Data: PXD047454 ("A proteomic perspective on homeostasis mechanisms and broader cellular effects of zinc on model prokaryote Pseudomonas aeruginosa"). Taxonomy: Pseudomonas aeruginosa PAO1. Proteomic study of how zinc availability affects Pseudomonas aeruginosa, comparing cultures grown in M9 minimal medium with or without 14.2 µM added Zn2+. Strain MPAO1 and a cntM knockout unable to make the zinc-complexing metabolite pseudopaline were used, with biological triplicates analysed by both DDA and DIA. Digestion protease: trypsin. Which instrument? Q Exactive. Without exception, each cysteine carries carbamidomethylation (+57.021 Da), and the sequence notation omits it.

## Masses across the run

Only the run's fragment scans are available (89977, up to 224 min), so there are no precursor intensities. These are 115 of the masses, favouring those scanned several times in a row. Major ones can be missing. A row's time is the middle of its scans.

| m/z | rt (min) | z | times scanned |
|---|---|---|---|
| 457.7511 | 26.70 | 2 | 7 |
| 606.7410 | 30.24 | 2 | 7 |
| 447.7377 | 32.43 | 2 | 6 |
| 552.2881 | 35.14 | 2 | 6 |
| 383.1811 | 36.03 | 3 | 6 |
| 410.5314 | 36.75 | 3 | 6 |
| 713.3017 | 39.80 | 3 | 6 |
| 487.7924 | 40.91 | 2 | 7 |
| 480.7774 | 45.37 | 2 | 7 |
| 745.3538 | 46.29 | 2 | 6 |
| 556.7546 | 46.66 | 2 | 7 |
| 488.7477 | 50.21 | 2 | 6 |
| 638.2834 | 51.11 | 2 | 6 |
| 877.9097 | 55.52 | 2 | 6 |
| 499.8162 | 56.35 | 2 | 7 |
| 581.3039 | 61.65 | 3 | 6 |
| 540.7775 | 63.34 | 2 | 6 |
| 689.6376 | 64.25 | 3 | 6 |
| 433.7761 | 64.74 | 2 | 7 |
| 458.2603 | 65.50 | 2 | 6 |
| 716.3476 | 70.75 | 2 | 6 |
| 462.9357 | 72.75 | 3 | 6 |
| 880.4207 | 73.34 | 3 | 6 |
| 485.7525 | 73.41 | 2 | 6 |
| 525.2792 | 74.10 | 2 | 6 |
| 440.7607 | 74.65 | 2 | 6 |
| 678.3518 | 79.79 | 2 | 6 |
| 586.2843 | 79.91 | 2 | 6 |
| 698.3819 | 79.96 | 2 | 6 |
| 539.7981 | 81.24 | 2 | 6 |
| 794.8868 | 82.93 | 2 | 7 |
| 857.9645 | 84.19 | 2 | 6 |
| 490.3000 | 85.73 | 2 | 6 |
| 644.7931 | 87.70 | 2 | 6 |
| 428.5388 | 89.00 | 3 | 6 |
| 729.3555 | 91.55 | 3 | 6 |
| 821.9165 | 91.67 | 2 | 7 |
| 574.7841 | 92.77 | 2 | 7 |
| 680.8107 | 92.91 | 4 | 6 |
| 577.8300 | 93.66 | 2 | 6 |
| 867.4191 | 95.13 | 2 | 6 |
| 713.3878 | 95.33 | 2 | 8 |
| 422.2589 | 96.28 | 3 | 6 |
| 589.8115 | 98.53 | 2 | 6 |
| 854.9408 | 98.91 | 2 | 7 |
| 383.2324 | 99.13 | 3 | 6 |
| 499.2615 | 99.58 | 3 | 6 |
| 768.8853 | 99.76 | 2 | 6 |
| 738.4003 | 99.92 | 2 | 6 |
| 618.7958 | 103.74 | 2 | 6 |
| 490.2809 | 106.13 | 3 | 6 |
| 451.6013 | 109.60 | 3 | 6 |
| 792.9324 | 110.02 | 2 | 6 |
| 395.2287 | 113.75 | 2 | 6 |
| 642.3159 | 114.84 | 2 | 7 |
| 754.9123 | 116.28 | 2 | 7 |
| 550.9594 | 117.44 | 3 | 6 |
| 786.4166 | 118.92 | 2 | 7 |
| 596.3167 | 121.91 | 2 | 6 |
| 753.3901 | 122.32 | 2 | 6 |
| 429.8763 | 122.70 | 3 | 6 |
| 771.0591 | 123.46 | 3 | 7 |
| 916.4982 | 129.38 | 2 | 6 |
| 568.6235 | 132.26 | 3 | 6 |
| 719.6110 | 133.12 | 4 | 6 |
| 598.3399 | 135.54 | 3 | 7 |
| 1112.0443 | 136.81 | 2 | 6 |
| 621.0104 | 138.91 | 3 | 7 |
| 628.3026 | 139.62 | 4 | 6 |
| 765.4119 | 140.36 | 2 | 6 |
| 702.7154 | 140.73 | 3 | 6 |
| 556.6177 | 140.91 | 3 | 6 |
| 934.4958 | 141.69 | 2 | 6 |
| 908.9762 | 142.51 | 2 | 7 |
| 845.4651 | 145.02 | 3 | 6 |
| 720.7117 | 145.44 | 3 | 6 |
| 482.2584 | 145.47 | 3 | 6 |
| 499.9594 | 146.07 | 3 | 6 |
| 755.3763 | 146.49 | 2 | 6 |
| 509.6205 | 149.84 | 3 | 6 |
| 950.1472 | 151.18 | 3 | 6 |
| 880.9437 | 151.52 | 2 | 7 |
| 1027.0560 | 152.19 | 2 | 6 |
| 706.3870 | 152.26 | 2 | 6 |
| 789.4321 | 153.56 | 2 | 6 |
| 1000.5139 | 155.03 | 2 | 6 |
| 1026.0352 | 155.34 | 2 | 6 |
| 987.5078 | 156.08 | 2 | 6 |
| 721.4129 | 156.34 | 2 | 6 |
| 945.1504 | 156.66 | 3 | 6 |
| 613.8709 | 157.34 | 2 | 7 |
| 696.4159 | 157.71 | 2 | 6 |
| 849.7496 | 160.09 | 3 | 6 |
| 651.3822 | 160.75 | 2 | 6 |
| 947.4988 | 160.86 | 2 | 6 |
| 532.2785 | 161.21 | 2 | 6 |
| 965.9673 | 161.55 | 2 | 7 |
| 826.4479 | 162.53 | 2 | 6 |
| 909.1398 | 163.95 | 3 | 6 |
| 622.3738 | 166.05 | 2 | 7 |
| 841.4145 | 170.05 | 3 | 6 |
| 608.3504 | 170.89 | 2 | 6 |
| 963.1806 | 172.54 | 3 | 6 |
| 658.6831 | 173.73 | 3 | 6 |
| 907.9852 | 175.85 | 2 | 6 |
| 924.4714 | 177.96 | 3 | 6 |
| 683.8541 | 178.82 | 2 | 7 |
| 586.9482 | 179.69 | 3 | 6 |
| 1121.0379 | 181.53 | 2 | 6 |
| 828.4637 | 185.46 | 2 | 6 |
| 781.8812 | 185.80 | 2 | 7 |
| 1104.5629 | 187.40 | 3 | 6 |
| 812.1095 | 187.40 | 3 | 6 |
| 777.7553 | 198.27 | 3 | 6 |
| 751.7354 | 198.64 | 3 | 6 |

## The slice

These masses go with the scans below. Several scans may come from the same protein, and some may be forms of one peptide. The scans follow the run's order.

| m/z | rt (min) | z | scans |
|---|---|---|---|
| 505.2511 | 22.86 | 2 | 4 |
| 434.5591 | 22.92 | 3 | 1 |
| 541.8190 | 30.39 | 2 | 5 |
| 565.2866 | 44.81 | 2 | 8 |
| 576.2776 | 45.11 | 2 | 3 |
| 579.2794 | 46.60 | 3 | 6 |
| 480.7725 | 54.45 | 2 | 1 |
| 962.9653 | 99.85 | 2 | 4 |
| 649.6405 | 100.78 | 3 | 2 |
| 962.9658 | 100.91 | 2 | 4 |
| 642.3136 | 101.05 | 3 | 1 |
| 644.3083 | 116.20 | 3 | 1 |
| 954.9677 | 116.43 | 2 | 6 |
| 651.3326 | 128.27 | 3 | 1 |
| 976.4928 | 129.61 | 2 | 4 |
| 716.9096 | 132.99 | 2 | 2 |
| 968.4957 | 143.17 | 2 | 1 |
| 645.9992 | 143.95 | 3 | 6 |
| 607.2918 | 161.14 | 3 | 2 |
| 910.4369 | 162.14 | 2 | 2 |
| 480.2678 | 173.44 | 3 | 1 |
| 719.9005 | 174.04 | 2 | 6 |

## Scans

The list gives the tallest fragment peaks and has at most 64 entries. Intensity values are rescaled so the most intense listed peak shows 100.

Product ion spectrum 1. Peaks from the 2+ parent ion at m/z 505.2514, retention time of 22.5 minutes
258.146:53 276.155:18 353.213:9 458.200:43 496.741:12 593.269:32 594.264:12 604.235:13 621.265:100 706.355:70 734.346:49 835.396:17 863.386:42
Interpreted peaks:
- y2-H2O, 258.146
- y2, 276.155
- b4, 458.200
- precursor-NH3++, 496.741
- a5, 593.269
- b5-NH3, 604.235
- b5, 621.265
- a6, 706.355
- b6, 734.346
- y7-H2O, 835.396
- b7, 863.386
Candidates:
* RDEGYIEK, probability 99%
Protein: Small ribosomal subunit protein uS5 (rpsE, Q9HWF2)

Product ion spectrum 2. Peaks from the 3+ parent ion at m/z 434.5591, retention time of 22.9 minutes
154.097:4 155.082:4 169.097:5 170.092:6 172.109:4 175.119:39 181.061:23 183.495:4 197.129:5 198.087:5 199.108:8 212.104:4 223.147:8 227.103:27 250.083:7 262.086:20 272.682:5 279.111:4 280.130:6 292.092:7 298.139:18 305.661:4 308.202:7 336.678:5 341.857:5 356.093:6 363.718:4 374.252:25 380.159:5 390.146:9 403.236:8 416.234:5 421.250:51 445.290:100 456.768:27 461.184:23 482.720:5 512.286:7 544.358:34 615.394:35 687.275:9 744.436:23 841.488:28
Interpreted peaks:
- internal-AP, 169.097
- y1, 175.119
- b2-CH4SO, 198.087
- internal-PE-CO, 199.108
- y4++, 223.147
- internal-PE, 227.103
- b2, 262.086
- y5++, 272.682
- internal-APE-H2O, 280.130
- internal-APE, 298.139
- y6++, 308.202
- y7-H2O++, 363.718
- y3, 374.252
- b3, 390.146
- y8++, 421.250
- y4, 445.290
- y9++, 456.768
- b4, 461.184
- y10-NH3++, 512.286
- y5, 544.358
- y6, 615.394
- b6, 687.275
- y7, 744.436
- y8, 841.488
Candidates:
* NM[Oxidation]QAPEAVAAKR, probability 99%
Protein: Small ribosomal subunit protein uS5 (rpsE, Q9HWF2)

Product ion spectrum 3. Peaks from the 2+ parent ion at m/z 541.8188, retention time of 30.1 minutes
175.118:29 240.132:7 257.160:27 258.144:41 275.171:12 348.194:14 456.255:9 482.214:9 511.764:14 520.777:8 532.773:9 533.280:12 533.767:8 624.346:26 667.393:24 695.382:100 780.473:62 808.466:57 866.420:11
Interpreted peaks:
- internal-PAA, 240.132
- y2-H2O, 257.160
- y2-NH3, 258.144
- y2, 275.171
- b7++, 348.194
- b4, 456.255
- b6, 624.346
- b7, 695.382
- a8, 780.473
- b8, 808.466
Candidates:
* AREVPAAIQK, probability 90%
Protein: Small ribosomal subunit protein uS5 (rpsE, Q9HWF2)

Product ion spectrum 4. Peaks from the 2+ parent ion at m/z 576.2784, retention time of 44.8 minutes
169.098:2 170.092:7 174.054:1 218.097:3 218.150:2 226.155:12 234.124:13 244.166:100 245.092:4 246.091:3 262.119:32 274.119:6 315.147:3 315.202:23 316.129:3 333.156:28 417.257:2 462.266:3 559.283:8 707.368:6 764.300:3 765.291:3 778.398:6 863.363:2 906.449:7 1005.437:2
Interpreted peaks:
- a2, 218.097
- y2, 218.150
- b2, 246.091
- y7, 707.368
- b7, 764.300
- y8, 778.398
- b8, 863.363
- y9, 906.449
- b10, 1005.437
Candidates:
* NMQAPEAVAAK with a sodium ion in place of a proton (+21.982 Da); the site is not settled, probability 40%
* something else, probability 60%
Protein: Small ribosomal subunit protein uS5 (rpsE, Q9HWF2), if the peptide is right

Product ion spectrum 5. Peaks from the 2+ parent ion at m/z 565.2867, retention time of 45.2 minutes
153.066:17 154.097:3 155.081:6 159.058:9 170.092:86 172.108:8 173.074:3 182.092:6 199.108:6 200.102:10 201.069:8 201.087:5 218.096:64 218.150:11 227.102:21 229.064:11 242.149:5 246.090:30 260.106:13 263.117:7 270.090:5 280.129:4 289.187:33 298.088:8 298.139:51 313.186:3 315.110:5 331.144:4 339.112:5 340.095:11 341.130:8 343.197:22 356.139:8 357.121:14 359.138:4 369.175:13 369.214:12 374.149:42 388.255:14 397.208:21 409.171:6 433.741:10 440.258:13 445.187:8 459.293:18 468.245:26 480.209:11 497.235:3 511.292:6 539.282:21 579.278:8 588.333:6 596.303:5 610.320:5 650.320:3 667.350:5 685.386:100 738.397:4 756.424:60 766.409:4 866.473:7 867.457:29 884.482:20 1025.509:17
Interpreted peaks:
- internal-QA-CO, 172.108
- internal-PE-CO, 199.108
- internal-QA, 200.102
- internal-EA, 201.087
- a2, 218.096
- y2, 218.150
- internal-PE, 227.102
- b2-NH3, 229.064
- internal-AVA, 242.149
- b2, 246.090
- internal-MQ, 260.106
- internal-APE-H2O, 280.129
- y3, 289.187
- internal-APE, 298.139
- internal-AVAA, 313.186
- internal-MQA, 331.144
- y7++, 343.197
- b3-H2O, 356.139
- b3-NH3, 357.121
- internal-APEA, 369.175
- b3, 374.149
- y4, 388.255
- internal-PEAV, 397.208
- y9-H2O++, 433.741
- b4, 445.187
- y5, 459.293
- internal-PEAVA, 468.245
- internal-PEAVAA, 539.282
- y6, 588.333
- y7, 685.386
- y8, 756.424
- y9-H2O, 866.473
- y9-NH3, 867.457
- y9, 884.482
Candidates:
* NMQAPEAVAAK, probability 99%
Protein: Small ribosomal subunit protein uS5 (rpsE, Q9HWF2)

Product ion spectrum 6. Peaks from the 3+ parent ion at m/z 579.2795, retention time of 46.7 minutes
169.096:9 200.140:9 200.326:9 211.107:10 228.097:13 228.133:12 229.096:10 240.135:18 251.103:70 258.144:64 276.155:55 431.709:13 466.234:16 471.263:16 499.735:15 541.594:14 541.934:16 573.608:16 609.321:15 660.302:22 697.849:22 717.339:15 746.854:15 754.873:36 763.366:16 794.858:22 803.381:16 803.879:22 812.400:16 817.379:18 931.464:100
Interpreted peaks:
- b2, 228.097
- y2-H2O, 258.144
- y2, 276.155
- b8++, 499.735
- y13+++, 541.594
- precursor-NH3+++, 573.608
- y5, 609.321
- y11++, 697.849
- y12++, 754.873
- y13-NH3++, 803.381
- y13-NH3++ iso1, 803.879
Candidates:
* [Acetyl]-ANNEQKRDEGYIEK, probability 90%
Protein: Small ribosomal subunit protein uS5 (rpsE, Q9HWF2)

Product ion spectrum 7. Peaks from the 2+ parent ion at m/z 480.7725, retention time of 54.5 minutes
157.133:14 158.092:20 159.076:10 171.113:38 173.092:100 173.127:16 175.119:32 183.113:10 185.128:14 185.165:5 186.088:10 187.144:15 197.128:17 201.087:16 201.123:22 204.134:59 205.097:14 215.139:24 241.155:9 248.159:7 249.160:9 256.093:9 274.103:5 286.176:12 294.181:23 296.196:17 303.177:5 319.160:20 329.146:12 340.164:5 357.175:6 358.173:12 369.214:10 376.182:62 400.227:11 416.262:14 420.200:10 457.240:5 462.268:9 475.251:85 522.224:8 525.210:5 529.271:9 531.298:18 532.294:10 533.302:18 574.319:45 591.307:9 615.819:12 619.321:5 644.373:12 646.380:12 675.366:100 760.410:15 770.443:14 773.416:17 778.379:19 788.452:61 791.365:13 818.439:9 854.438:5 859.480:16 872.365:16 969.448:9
Interpreted peaks:
- internal-AL-CO, 157.133
- b2, 173.092
- internal-TV-CO, 173.127
- internal-TV-H2O, 183.113
- internal-AL, 185.128
- internal-LT-CO, 187.144
- internal-LT-H2O, 197.128
- internal-TV, 201.123
- y2, 204.134
- internal-LT, 215.139
- b3, 286.176
- y3, 319.160
- internal-VGDG, 329.146
- y4-H2O, 358.173
- b4-H2O, 369.214
- y4, 376.182
- y5-H2O, 457.240
- y5, 475.251
- y6, 574.319
- y7, 675.366
- y8-H2O, 770.443
- y8, 788.452
- y9, 859.480
Candidates:
* TALTVVGDGK, probability 99%
Protein: Small ribosomal subunit protein uS5 (rpsE, Q9HWF2)

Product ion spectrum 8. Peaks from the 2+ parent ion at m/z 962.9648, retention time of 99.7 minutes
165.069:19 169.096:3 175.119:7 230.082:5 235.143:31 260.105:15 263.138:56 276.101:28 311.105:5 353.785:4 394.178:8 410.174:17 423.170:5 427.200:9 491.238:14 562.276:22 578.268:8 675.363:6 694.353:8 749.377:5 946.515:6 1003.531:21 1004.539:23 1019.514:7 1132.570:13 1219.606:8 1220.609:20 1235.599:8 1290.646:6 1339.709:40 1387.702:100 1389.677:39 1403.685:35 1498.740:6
Interpreted peaks:
- internal-PA, 169.096
- y1, 175.119
- a2, 235.143
- internal-GAM, 260.105
- b2, 263.138
- internal-M[Oxidation]Q, 276.101
- internal-YM[Oxidation], 311.105
- b3, 410.174
- y5, 491.238
- y6, 562.276
- y7, 675.363
- y15++, 694.353
- y16-H2O++, 749.377
- y10, 946.515
- y11, 1003.531
- y11 iso1, 1004.539
- y12, 1132.570
- y13, 1219.606
- y14, 1290.646
- y15, 1387.702
- y16-NH3, 1498.740
Candidates:
* VYM[Oxidation]QPASEGTGIIAGGAMR, probability 99%
Protein: Small ribosomal subunit protein uS5 (rpsE, Q9HWF2)

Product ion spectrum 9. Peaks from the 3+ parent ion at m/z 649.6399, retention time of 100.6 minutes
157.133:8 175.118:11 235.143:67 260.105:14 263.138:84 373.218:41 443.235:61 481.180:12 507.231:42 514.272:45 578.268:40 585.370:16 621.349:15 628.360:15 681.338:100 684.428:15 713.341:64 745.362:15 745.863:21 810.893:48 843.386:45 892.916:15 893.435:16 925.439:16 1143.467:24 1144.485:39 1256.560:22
Interpreted peaks:
- y1, 175.118
- a2, 235.143
- b2, 263.138
- y5-CH4SO, 443.235
- y5, 507.231
- y6-CH4SO, 514.272
- y6, 578.268
- y15-CH4SO++, 681.338
- y15++, 713.341
- b11, 1143.467
- b12, 1256.560
Candidates:
* VYMQPASEGTGIIAGGAM[Oxidation]R plus a sodium ion in place of a proton (+21.982 Da), site not determined, probability 40%
* something else, probability 60%
Protein: Small ribosomal subunit protein uS5 (rpsE, Q9HWF2), if the peptide is right

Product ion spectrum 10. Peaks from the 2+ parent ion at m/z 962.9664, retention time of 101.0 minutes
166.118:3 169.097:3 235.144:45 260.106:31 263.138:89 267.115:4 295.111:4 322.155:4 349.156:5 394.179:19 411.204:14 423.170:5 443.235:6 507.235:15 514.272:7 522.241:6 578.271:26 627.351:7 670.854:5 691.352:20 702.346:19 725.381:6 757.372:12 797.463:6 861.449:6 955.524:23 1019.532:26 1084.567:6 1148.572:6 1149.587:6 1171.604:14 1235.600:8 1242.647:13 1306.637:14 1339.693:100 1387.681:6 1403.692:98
Interpreted peaks:
- internal-PA, 169.097
- a2, 235.144
- internal-MQ, 260.106
- b2, 263.138
- internal-YM-CO, 267.115
- internal-YM, 295.111
- y2, 322.155
- b3, 394.179
- internal-YMQ, 423.170
- y5-CH4SO, 443.235
- y5, 507.235
- y6-CH4SO, 514.272
- b4, 522.241
- y6, 578.271
- y7, 691.352
- y15++, 702.346
- y16-H2O++, 757.372
- y9-CH4SO, 797.463
- y9, 861.449
- y11, 1019.532
- y12-CH4SO, 1084.567
- y12, 1148.572
- y13-CH4SO, 1171.604
- y13, 1235.600
- y14-CH4SO, 1242.647
- y14, 1306.637
- y15-CH4SO, 1339.693
- y15, 1403.692
Candidates:
* VYMQPASEGTGIIAGGAM[Oxidation]R, probability 99%
Protein: Small ribosomal subunit protein uS5 (rpsE, Q9HWF2)

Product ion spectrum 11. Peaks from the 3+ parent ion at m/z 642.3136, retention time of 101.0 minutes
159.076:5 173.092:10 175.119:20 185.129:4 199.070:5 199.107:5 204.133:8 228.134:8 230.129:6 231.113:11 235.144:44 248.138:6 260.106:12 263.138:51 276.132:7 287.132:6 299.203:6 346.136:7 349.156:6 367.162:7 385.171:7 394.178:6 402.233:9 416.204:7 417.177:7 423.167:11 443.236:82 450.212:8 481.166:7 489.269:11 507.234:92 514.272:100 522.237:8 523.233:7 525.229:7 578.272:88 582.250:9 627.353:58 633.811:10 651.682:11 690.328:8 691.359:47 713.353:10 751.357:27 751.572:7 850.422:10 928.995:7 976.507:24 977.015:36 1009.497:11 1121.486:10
The same neutral mass as scan 10, at another charge and at about the same time. Recurring here: that scan's b2, b3, b4, y5, y6 and y7.
Interpreted peaks:
- y1, 175.119
- a2, 235.144
- b2, 263.138
- internal-PASE, 385.171
- b3, 394.178
- internal-YMQ, 423.167
- y5-CH4SO, 443.236
- y4, 450.212
- y5, 507.234
- y6-CH4SO, 514.272
- b4, 522.237
- y6, 578.272
- y7-CH4SO, 627.353
- b6, 690.328
- y7, 691.359
- b11, 1121.486
Candidates:
* VYMQPASEGTGIIAGGAM[Oxidation]R, probability 99%
Protein: Small ribosomal subunit protein uS5 (rpsE, Q9HWF2)

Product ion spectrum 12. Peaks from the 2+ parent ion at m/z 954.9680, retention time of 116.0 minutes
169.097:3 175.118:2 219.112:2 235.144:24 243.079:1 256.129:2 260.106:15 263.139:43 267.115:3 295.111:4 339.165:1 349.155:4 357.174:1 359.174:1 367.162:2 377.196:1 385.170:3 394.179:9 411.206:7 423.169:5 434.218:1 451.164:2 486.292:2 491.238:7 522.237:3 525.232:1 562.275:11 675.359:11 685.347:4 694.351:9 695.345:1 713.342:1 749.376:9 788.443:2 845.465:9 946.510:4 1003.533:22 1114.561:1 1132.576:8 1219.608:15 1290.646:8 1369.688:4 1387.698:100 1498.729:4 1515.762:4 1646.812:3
Relative to scan 8, this peptide measures about 15.99 Da lighter. The peaks in common include scan 8's y7, y10, y11, y12, y13, y14, y15 and y15++. Shifted by that mass: scan 8's b3 to 394.179.
Interpreted peaks:
- internal-PA, 169.097
- y1, 175.118
- a2, 235.144
- internal-PAS, 256.129
- internal-MQ, 260.106
- b2, 263.139
- internal-YM-CO, 267.115
- internal-YM, 295.111
- y3, 377.196
- internal-PASE, 385.170
- b3, 394.179
- internal-YMQ, 423.169
- y4, 434.218
- y5, 491.238
- b4, 522.237
- y6, 562.275
- y7, 675.359
- y15-H2O++, 685.347
- y15++, 694.351
- y16-H2O++, 749.376
- y8, 788.443
- y9, 845.465
- y10, 946.510
- y11, 1003.533
- y12-H2O, 1114.561
- y12, 1132.576
- y13, 1219.608
- y14, 1290.646
- y15-H2O, 1369.688
- y15, 1387.698
- y16-NH3, 1498.729
- y16, 1515.762
Candidates:
* VYMQPASEGTGIIAGGAMR, probability 99%
Protein: Small ribosomal subunit protein uS5 (rpsE, Q9HWF2)

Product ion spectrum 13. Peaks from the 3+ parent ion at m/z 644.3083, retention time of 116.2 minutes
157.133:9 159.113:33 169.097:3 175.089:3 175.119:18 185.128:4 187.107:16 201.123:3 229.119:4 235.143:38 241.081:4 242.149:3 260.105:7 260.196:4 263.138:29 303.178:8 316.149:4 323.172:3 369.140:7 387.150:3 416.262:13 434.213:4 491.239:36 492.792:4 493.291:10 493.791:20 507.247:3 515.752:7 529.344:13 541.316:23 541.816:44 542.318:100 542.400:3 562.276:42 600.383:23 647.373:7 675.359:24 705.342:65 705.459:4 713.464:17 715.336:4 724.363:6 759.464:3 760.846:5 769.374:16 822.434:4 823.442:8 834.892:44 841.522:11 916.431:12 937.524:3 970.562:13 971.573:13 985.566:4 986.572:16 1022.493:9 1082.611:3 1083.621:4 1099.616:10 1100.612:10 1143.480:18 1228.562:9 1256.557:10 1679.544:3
Compared with scan 12, the neutral mass is about 21.98 Da heavier. Shared peaks include that scan's b2, y1, y4, y5, y6 and y7. Moved by the same mass, divided by the ion's charge: that scan's y15++ to 705.342.
Interpreted peaks:
- internal-IA-CO, 157.133
- internal-PA, 169.097
- y1, 175.119
- internal-IA, 185.128
- a2, 235.143
- internal-IAG, 242.149
- internal-MQ, 260.105
- b2, 263.138
- y4, 434.213
- y5, 491.239
- y6, 562.276
- y7, 675.359
- y15++, 705.342
- y16++, 769.374
- y17++, 834.892
- y18++, 916.431
- b11, 1143.480
- a12, 1228.562
- b12, 1256.557
Candidates:
* VYMQPASEGTGIIAGGAMR and a sodium ion in place of a proton (+21.982 Da), position not fixed by the fragments, probability 90%
Protein: Small ribosomal subunit protein uS5 (rpsE, Q9HWF2)

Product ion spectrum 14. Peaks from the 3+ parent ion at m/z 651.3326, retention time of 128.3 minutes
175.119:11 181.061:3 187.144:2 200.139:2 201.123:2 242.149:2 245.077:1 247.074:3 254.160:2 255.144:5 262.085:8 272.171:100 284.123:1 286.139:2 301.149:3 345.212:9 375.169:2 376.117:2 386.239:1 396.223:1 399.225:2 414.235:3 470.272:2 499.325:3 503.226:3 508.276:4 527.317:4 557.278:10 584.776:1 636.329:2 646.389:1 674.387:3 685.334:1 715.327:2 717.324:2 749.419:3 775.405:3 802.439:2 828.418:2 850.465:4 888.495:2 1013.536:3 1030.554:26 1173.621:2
Interpreted peaks:
- b2, 262.085
- y3, 345.212
- b3, 375.169
- b4, 503.226
- y4, 508.276
- y5, 636.329
- b6, 717.324
- y6, 749.419
- y7, 850.465
Candidates:
* NM[Oxidation]IQVDLNGTTLQYPTK, probability 90%
Protein: Small ribosomal subunit protein uS5 (rpsE, Q9HWF2)

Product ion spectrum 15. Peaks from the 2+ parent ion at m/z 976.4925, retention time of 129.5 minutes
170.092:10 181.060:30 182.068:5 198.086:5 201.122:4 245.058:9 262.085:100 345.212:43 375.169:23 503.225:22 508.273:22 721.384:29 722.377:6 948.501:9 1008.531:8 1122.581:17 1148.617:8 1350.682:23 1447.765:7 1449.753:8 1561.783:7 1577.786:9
Same neutral mass as scan 14, in a different charge state. The peaks in common include scan 14's b2, b3, b4, y3 and y4.
Interpreted peaks:
- b2-CH4SO, 198.086
- b2-NH3, 245.058
- b2, 262.085
- y3, 345.212
- b3, 375.169
- b4, 503.225
- y4, 508.273
- y9, 1008.531
- y10, 1122.581
- y12, 1350.682
- y13, 1449.753
Candidates:
* NM[Oxidation]IQVDLNGTTLQYPTK, probability 99%
Protein: Small ribosomal subunit protein uS5 (rpsE, Q9HWF2)

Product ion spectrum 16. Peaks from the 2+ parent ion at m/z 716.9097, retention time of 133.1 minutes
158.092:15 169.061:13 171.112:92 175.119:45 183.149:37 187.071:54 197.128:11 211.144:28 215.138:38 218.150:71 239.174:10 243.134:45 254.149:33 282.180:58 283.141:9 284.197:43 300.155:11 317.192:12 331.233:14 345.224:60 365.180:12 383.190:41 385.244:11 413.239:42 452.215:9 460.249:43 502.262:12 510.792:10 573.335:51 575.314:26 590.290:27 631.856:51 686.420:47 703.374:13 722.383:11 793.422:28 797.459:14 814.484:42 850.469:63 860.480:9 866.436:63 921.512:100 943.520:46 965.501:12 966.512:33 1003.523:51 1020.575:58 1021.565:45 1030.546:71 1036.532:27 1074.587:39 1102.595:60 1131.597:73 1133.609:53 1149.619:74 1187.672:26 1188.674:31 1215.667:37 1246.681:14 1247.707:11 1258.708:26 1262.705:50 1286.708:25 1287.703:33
Interpreted peaks: none
Candidates: unassigned

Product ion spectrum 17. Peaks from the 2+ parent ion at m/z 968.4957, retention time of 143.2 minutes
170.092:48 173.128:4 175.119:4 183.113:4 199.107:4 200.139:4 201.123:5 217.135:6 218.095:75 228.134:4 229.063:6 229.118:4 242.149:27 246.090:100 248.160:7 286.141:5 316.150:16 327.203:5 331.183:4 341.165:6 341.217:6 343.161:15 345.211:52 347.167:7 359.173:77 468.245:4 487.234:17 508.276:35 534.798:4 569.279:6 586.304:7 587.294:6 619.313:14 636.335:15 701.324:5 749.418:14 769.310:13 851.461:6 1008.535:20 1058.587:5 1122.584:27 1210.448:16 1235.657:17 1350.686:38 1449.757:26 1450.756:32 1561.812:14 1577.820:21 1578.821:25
Against scan 15, the neutral mass is about 15.99 Da lighter. The peaks in common include that scan's y3, y4, y9, y10, y12 and y13. Shifted by that mass: that scan's b2 to 246.090, b3 to 359.173, b4 to 487.234.
Interpreted peaks:
- internal-PT, 199.107
- internal-QV-CO, 200.139
- internal-DL-CO, 201.123
- a2, 218.095
- internal-QV, 228.134
- b2-NH3, 229.063
- internal-DL, 229.118
- internal-IQ, 242.149
- b2, 246.090
- y2, 248.160
- y3-H2O, 327.203
- a3, 331.183
- b3-H2O, 341.165
- internal-IQV, 341.217
- internal-QVD, 343.161
- y3, 345.211
- b3, 359.173
- b4, 487.234
- y4, 508.276
- b5-NH3, 569.279
- b5, 586.304
- y5-NH3, 619.313
- y5, 636.335
- b6, 701.324
- y6, 749.418
- y9, 1008.535
- y10, 1122.584
- y11, 1235.657
- y12, 1350.686
- y13, 1449.757
- y13 iso1, 1450.756
- y14, 1577.820
- y14 iso1, 1578.821
Candidates:
* NMIQVDLNGTTLQYPTK, probability 99%
Protein: Small ribosomal subunit protein uS5 (rpsE, Q9HWF2)

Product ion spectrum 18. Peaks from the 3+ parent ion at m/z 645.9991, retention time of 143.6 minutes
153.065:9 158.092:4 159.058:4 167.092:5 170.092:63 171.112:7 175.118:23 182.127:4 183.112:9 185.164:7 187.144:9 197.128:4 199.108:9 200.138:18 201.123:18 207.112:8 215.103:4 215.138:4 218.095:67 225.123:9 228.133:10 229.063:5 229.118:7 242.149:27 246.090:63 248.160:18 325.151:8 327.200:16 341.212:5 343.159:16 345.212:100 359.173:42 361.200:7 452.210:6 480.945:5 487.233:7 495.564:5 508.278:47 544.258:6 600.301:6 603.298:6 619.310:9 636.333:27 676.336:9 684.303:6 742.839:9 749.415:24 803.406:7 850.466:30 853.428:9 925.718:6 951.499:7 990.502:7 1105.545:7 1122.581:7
The same neutral mass as scan 17, at another charge and at about the same time. Recurring here: scan 17's b3, b4, y2, y3, y4, y5, y6 and y10.
Interpreted peaks:
- internal-PT-CO, 171.112
- internal-TL-CO, 187.144
- internal-TL-H2O, 197.128
- internal-PT, 199.108
- internal-QV-CO, 200.138
- internal-DL-CO, 201.123
- internal-VD, 215.103
- internal-TL, 215.138
- a2, 218.095
- internal-QV, 228.133
- b2-NH3, 229.063
- internal-DL, 229.118
- internal-IQ, 242.149
- b2, 246.090
- y2, 248.160
- y3-H2O, 327.200
- internal-QVD, 343.159
- y3, 345.212
- b3, 359.173
- b4, 487.233
- y4, 508.278
- y5-NH3, 619.310
- y5, 636.333
- b6-NH3, 684.303
- y6, 749.415
- y7, 850.466
- y8, 951.499
- y10-NH3, 1105.545
- y10, 1122.581
Candidates:
* NMIQVDLNGTTLQYPTK, probability 99%
Protein: Small ribosomal subunit protein uS5 (rpsE, Q9HWF2)

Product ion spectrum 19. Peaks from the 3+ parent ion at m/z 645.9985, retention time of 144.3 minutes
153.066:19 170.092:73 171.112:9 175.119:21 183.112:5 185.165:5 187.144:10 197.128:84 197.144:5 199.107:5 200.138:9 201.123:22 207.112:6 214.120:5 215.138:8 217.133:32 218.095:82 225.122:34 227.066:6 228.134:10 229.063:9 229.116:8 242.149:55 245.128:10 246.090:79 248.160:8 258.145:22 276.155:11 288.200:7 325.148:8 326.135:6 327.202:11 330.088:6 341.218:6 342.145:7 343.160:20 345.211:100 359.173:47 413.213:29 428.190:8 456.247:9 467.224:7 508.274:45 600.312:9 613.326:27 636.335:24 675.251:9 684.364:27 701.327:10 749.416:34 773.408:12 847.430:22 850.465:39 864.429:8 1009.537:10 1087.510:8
The same precursor as scan 18. Recurring here: that scan's b2, b3, y2, y3, y4, y5, y6 and y7.
Interpreted peaks:
- internal-PT-CO, 171.112
- internal-TL-CO, 187.144
- internal-TL-H2O, 197.128
- internal-PT, 199.107
- internal-QV-CO, 200.138
- internal-DL-CO, 201.123
- internal-TL, 215.138
- a2, 218.095
- internal-QV, 228.134
- b2-NH3, 229.063
- internal-DL, 229.116
- internal-IQ, 242.149
- b2, 246.090
- y2, 248.160
- y3-H2O, 327.202
- internal-IQV, 341.218
- b3-NH3, 342.145
- internal-QVD, 343.160
- y3, 345.211
- b3, 359.173
- internal-IQVD, 456.247
- y4, 508.274
- y5, 636.335
- b6, 701.327
- y6, 749.416
- y7, 850.465
Candidates:
* NMIQVDLNGTTLQYPTK, probability 99%
Protein: Small ribosomal subunit protein uS5 (rpsE, Q9HWF2)

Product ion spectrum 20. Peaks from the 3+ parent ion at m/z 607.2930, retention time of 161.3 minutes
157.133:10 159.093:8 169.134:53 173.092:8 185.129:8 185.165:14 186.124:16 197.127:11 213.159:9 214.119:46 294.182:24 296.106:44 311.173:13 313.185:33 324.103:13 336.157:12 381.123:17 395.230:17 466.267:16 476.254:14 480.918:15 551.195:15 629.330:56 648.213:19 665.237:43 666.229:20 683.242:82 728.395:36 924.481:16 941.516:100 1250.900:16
Interpreted peaks:
- internal-PV-CO, 169.134
- internal-AT, 173.092
- internal-VN-CO, 186.124
- internal-PV, 197.127
- internal-VN, 214.119
- y2, 294.182
- a2, 296.106
- internal-NPV, 311.173
- internal-VNV, 313.185
- b2, 324.103
- internal-YAT, 336.157
- b3, 381.123
- y3, 395.230
- y4, 466.267
- internal-NVVY, 476.254
- b5-H2O, 551.195
- y5, 629.330
- b6-H2O, 665.237
- b6-NH3, 666.229
- b6, 683.242
- y6, 728.395
- y8-NH3, 924.481
- y8, 941.516
Candidates:
* CYGSTNPVNVVYATFK, probability 99%
Protein: Small ribosomal subunit protein uS5 (rpsE, Q9HWF2)

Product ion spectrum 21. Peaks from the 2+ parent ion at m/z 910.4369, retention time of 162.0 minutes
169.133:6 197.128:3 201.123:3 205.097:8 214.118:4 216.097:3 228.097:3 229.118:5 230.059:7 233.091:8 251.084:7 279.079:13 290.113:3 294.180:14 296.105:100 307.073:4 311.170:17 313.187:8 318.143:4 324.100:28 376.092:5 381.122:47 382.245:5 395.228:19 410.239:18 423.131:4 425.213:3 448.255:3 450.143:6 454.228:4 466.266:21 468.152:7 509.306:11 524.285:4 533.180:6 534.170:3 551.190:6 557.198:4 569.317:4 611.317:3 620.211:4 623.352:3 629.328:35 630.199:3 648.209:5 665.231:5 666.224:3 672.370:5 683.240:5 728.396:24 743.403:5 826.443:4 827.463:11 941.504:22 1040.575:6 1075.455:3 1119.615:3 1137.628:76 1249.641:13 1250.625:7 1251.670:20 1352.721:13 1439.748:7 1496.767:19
The same neutral mass as scan 20, in a different charge state. The peaks in common include that scan's b3, b6, y2, y3, y4, y5, y6 and y8.
Interpreted peaks:
- internal-PV-CO, 169.133
- internal-PV, 197.128
- internal-VN, 214.118
- internal-TN, 216.097
- y2, 294.180
- a2, 296.105
- internal-NPV, 311.170
- internal-VNV, 313.187
- b2, 324.100
- b3, 381.122
- y3, 395.228
- internal-PVNV, 410.239
- internal-NPVN, 425.213
- y4-H2O, 448.255
- b4-H2O, 450.143
- y4, 466.266
- b4, 468.152
- internal-PVNVV, 509.306
- b5-H2O, 551.190
- y10++, 569.317
- y5-H2O, 611.317
- y5, 629.328
- b6-H2O, 665.231
- internal-PVNVVY, 672.370
- b6, 683.240
- y6, 728.396
- y7, 827.463
- y8, 941.504
- y9, 1040.575
- b10-NH3, 1075.455
- y10-H2O, 1119.615
- y10, 1137.628
- y11, 1251.670
- y12, 1352.721
- y13, 1439.748
- y14, 1496.767
Candidates:
* CYGSTNPVNVVYATFK, probability 99%
Protein: Small ribosomal subunit protein uS5 (rpsE, Q9HWF2)

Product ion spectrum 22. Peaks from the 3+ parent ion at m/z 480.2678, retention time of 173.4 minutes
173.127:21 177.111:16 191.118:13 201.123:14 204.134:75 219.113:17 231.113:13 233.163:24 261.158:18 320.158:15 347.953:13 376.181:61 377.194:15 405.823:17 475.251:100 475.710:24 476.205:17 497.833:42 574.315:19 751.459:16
Relative to scan 7, this peptide measures about 478.25 Da heavier. The peaks in common include that scan's y2, y4, y5 and y6.
Interpreted peaks:
- internal-TV-CO, 173.127
- internal-FA-CO, 191.118
- internal-TV, 201.123
- y2, 204.134
- internal-FA, 219.113
- a2, 233.163
- b2, 261.158
- internal-AFT, 320.158
- y4, 376.181
- y5, 475.251
- y6, 574.315
Candidates:
* IFAFTALTVVGDGK, probability 90%
Protein: Small ribosomal subunit protein uS5 (rpsE, Q9HWF2)

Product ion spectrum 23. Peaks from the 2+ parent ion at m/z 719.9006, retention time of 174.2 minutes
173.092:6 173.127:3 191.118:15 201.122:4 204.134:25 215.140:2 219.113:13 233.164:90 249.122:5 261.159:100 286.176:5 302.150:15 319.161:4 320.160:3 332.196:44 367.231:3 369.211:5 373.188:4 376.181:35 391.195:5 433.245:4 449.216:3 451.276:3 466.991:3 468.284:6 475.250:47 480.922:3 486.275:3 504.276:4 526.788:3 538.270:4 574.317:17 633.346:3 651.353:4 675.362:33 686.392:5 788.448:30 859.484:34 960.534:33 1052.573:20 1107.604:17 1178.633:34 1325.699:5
Same neutral mass as scan 22, at another charge. The peaks in common include scan 22's b2, y2, y4, y5 and y6.
Interpreted peaks:
- internal-TA, 173.092
- internal-TV-CO, 173.127
- internal-FA-CO, 191.118
- internal-TV, 201.122
- y2, 204.134
- internal-LT, 215.140
- internal-FA, 219.113
- a2, 233.164
- internal-FT, 249.122
- b2, 261.159
- internal-TAL, 286.176
- internal-AFT-H2O, 302.150
- y3, 319.161
- internal-AFT, 320.160
- b3, 332.196
- y4, 376.181
- internal-AFTA, 391.195
- internal-FTAL, 433.245
- y5, 475.250
- y6, 574.317
- b6-H2O, 633.346
- b6, 651.353
- y7, 675.362
- y8, 788.448
- y9, 859.484
- y10, 960.534
- y11, 1107.604
- y12, 1178.633
- y13, 1325.699
Candidates:
* IFAFTALTVVGDGK, probability 99%
Protein: Small ribosomal subunit protein uS5 (rpsE, Q9HWF2)

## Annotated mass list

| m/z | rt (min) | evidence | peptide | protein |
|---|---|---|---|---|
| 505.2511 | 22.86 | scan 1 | RDEGYIEK | rpsE |
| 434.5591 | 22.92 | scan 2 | NM[Oxidation]QAPEAVAAKR | rpsE |
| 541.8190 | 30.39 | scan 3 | AREVPAAIQK | rpsE |
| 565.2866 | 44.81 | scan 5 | NMQAPEAVAAK | rpsE |
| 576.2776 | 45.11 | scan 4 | NMQAPEAVAAK with a sodium ion in place of a proton (+21.982 Da); the site is not settled (only a guess) | rpsE, if the peptide is right |
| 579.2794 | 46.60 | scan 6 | [Acetyl]-ANNEQKRDEGYIEK | rpsE |
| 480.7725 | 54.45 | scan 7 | TALTVVGDGK | rpsE |
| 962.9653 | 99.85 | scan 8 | VYM[Oxidation]QPASEGTGIIAGGAMR | rpsE |
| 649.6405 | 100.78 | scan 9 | VYMQPASEGTGIIAGGAM[Oxidation]R with a sodium ion in place of a proton (+21.982 Da); the site is not settled (only a guess) | rpsE, if the peptide is right |
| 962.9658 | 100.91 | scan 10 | VYMQPASEGTGIIAGGAM[Oxidation]R | rpsE |
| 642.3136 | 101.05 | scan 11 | VYMQPASEGTGIIAGGAM[Oxidation]R | rpsE |
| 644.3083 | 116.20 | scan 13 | VYMQPASEGTGIIAGGAMR plus a sodium ion in place of a proton (+21.982 Da), site not determined | rpsE |
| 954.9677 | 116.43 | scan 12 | VYMQPASEGTGIIAGGAMR | rpsE |
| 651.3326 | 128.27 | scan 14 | NM[Oxidation]IQVDLNGTTLQYPTK | rpsE |
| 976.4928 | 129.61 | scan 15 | NM[Oxidation]IQVDLNGTTLQYPTK | rpsE |
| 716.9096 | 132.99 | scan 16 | unknown | - |
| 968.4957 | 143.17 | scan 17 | NMIQVDLNGTTLQYPTK | rpsE |
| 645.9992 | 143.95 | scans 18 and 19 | NMIQVDLNGTTLQYPTK | rpsE |
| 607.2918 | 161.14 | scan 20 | CYGSTNPVNVVYATFK | rpsE |
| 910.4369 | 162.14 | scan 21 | CYGSTNPVNVVYATFK | rpsE |
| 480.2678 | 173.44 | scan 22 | IFAFTALTVVGDGK | rpsE |
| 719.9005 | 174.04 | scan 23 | IFAFTALTVVGDGK | rpsE |

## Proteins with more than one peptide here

- Scans 1, 2, 3, 5, 6, 7, 8, 10, 11, 12, 13, 14, 15, 17, 18, 19, 20, 21, 22 and 23: 10 peptides of Small ribosomal subunit protein uS5 (rpsE, Q9HWF2). These scans cover residues 2-15, 31-44, 54-63, 71-87, 95-113, 128-143 and 147-158 of its 166 residues. Scans 4 and 9 may belong here too.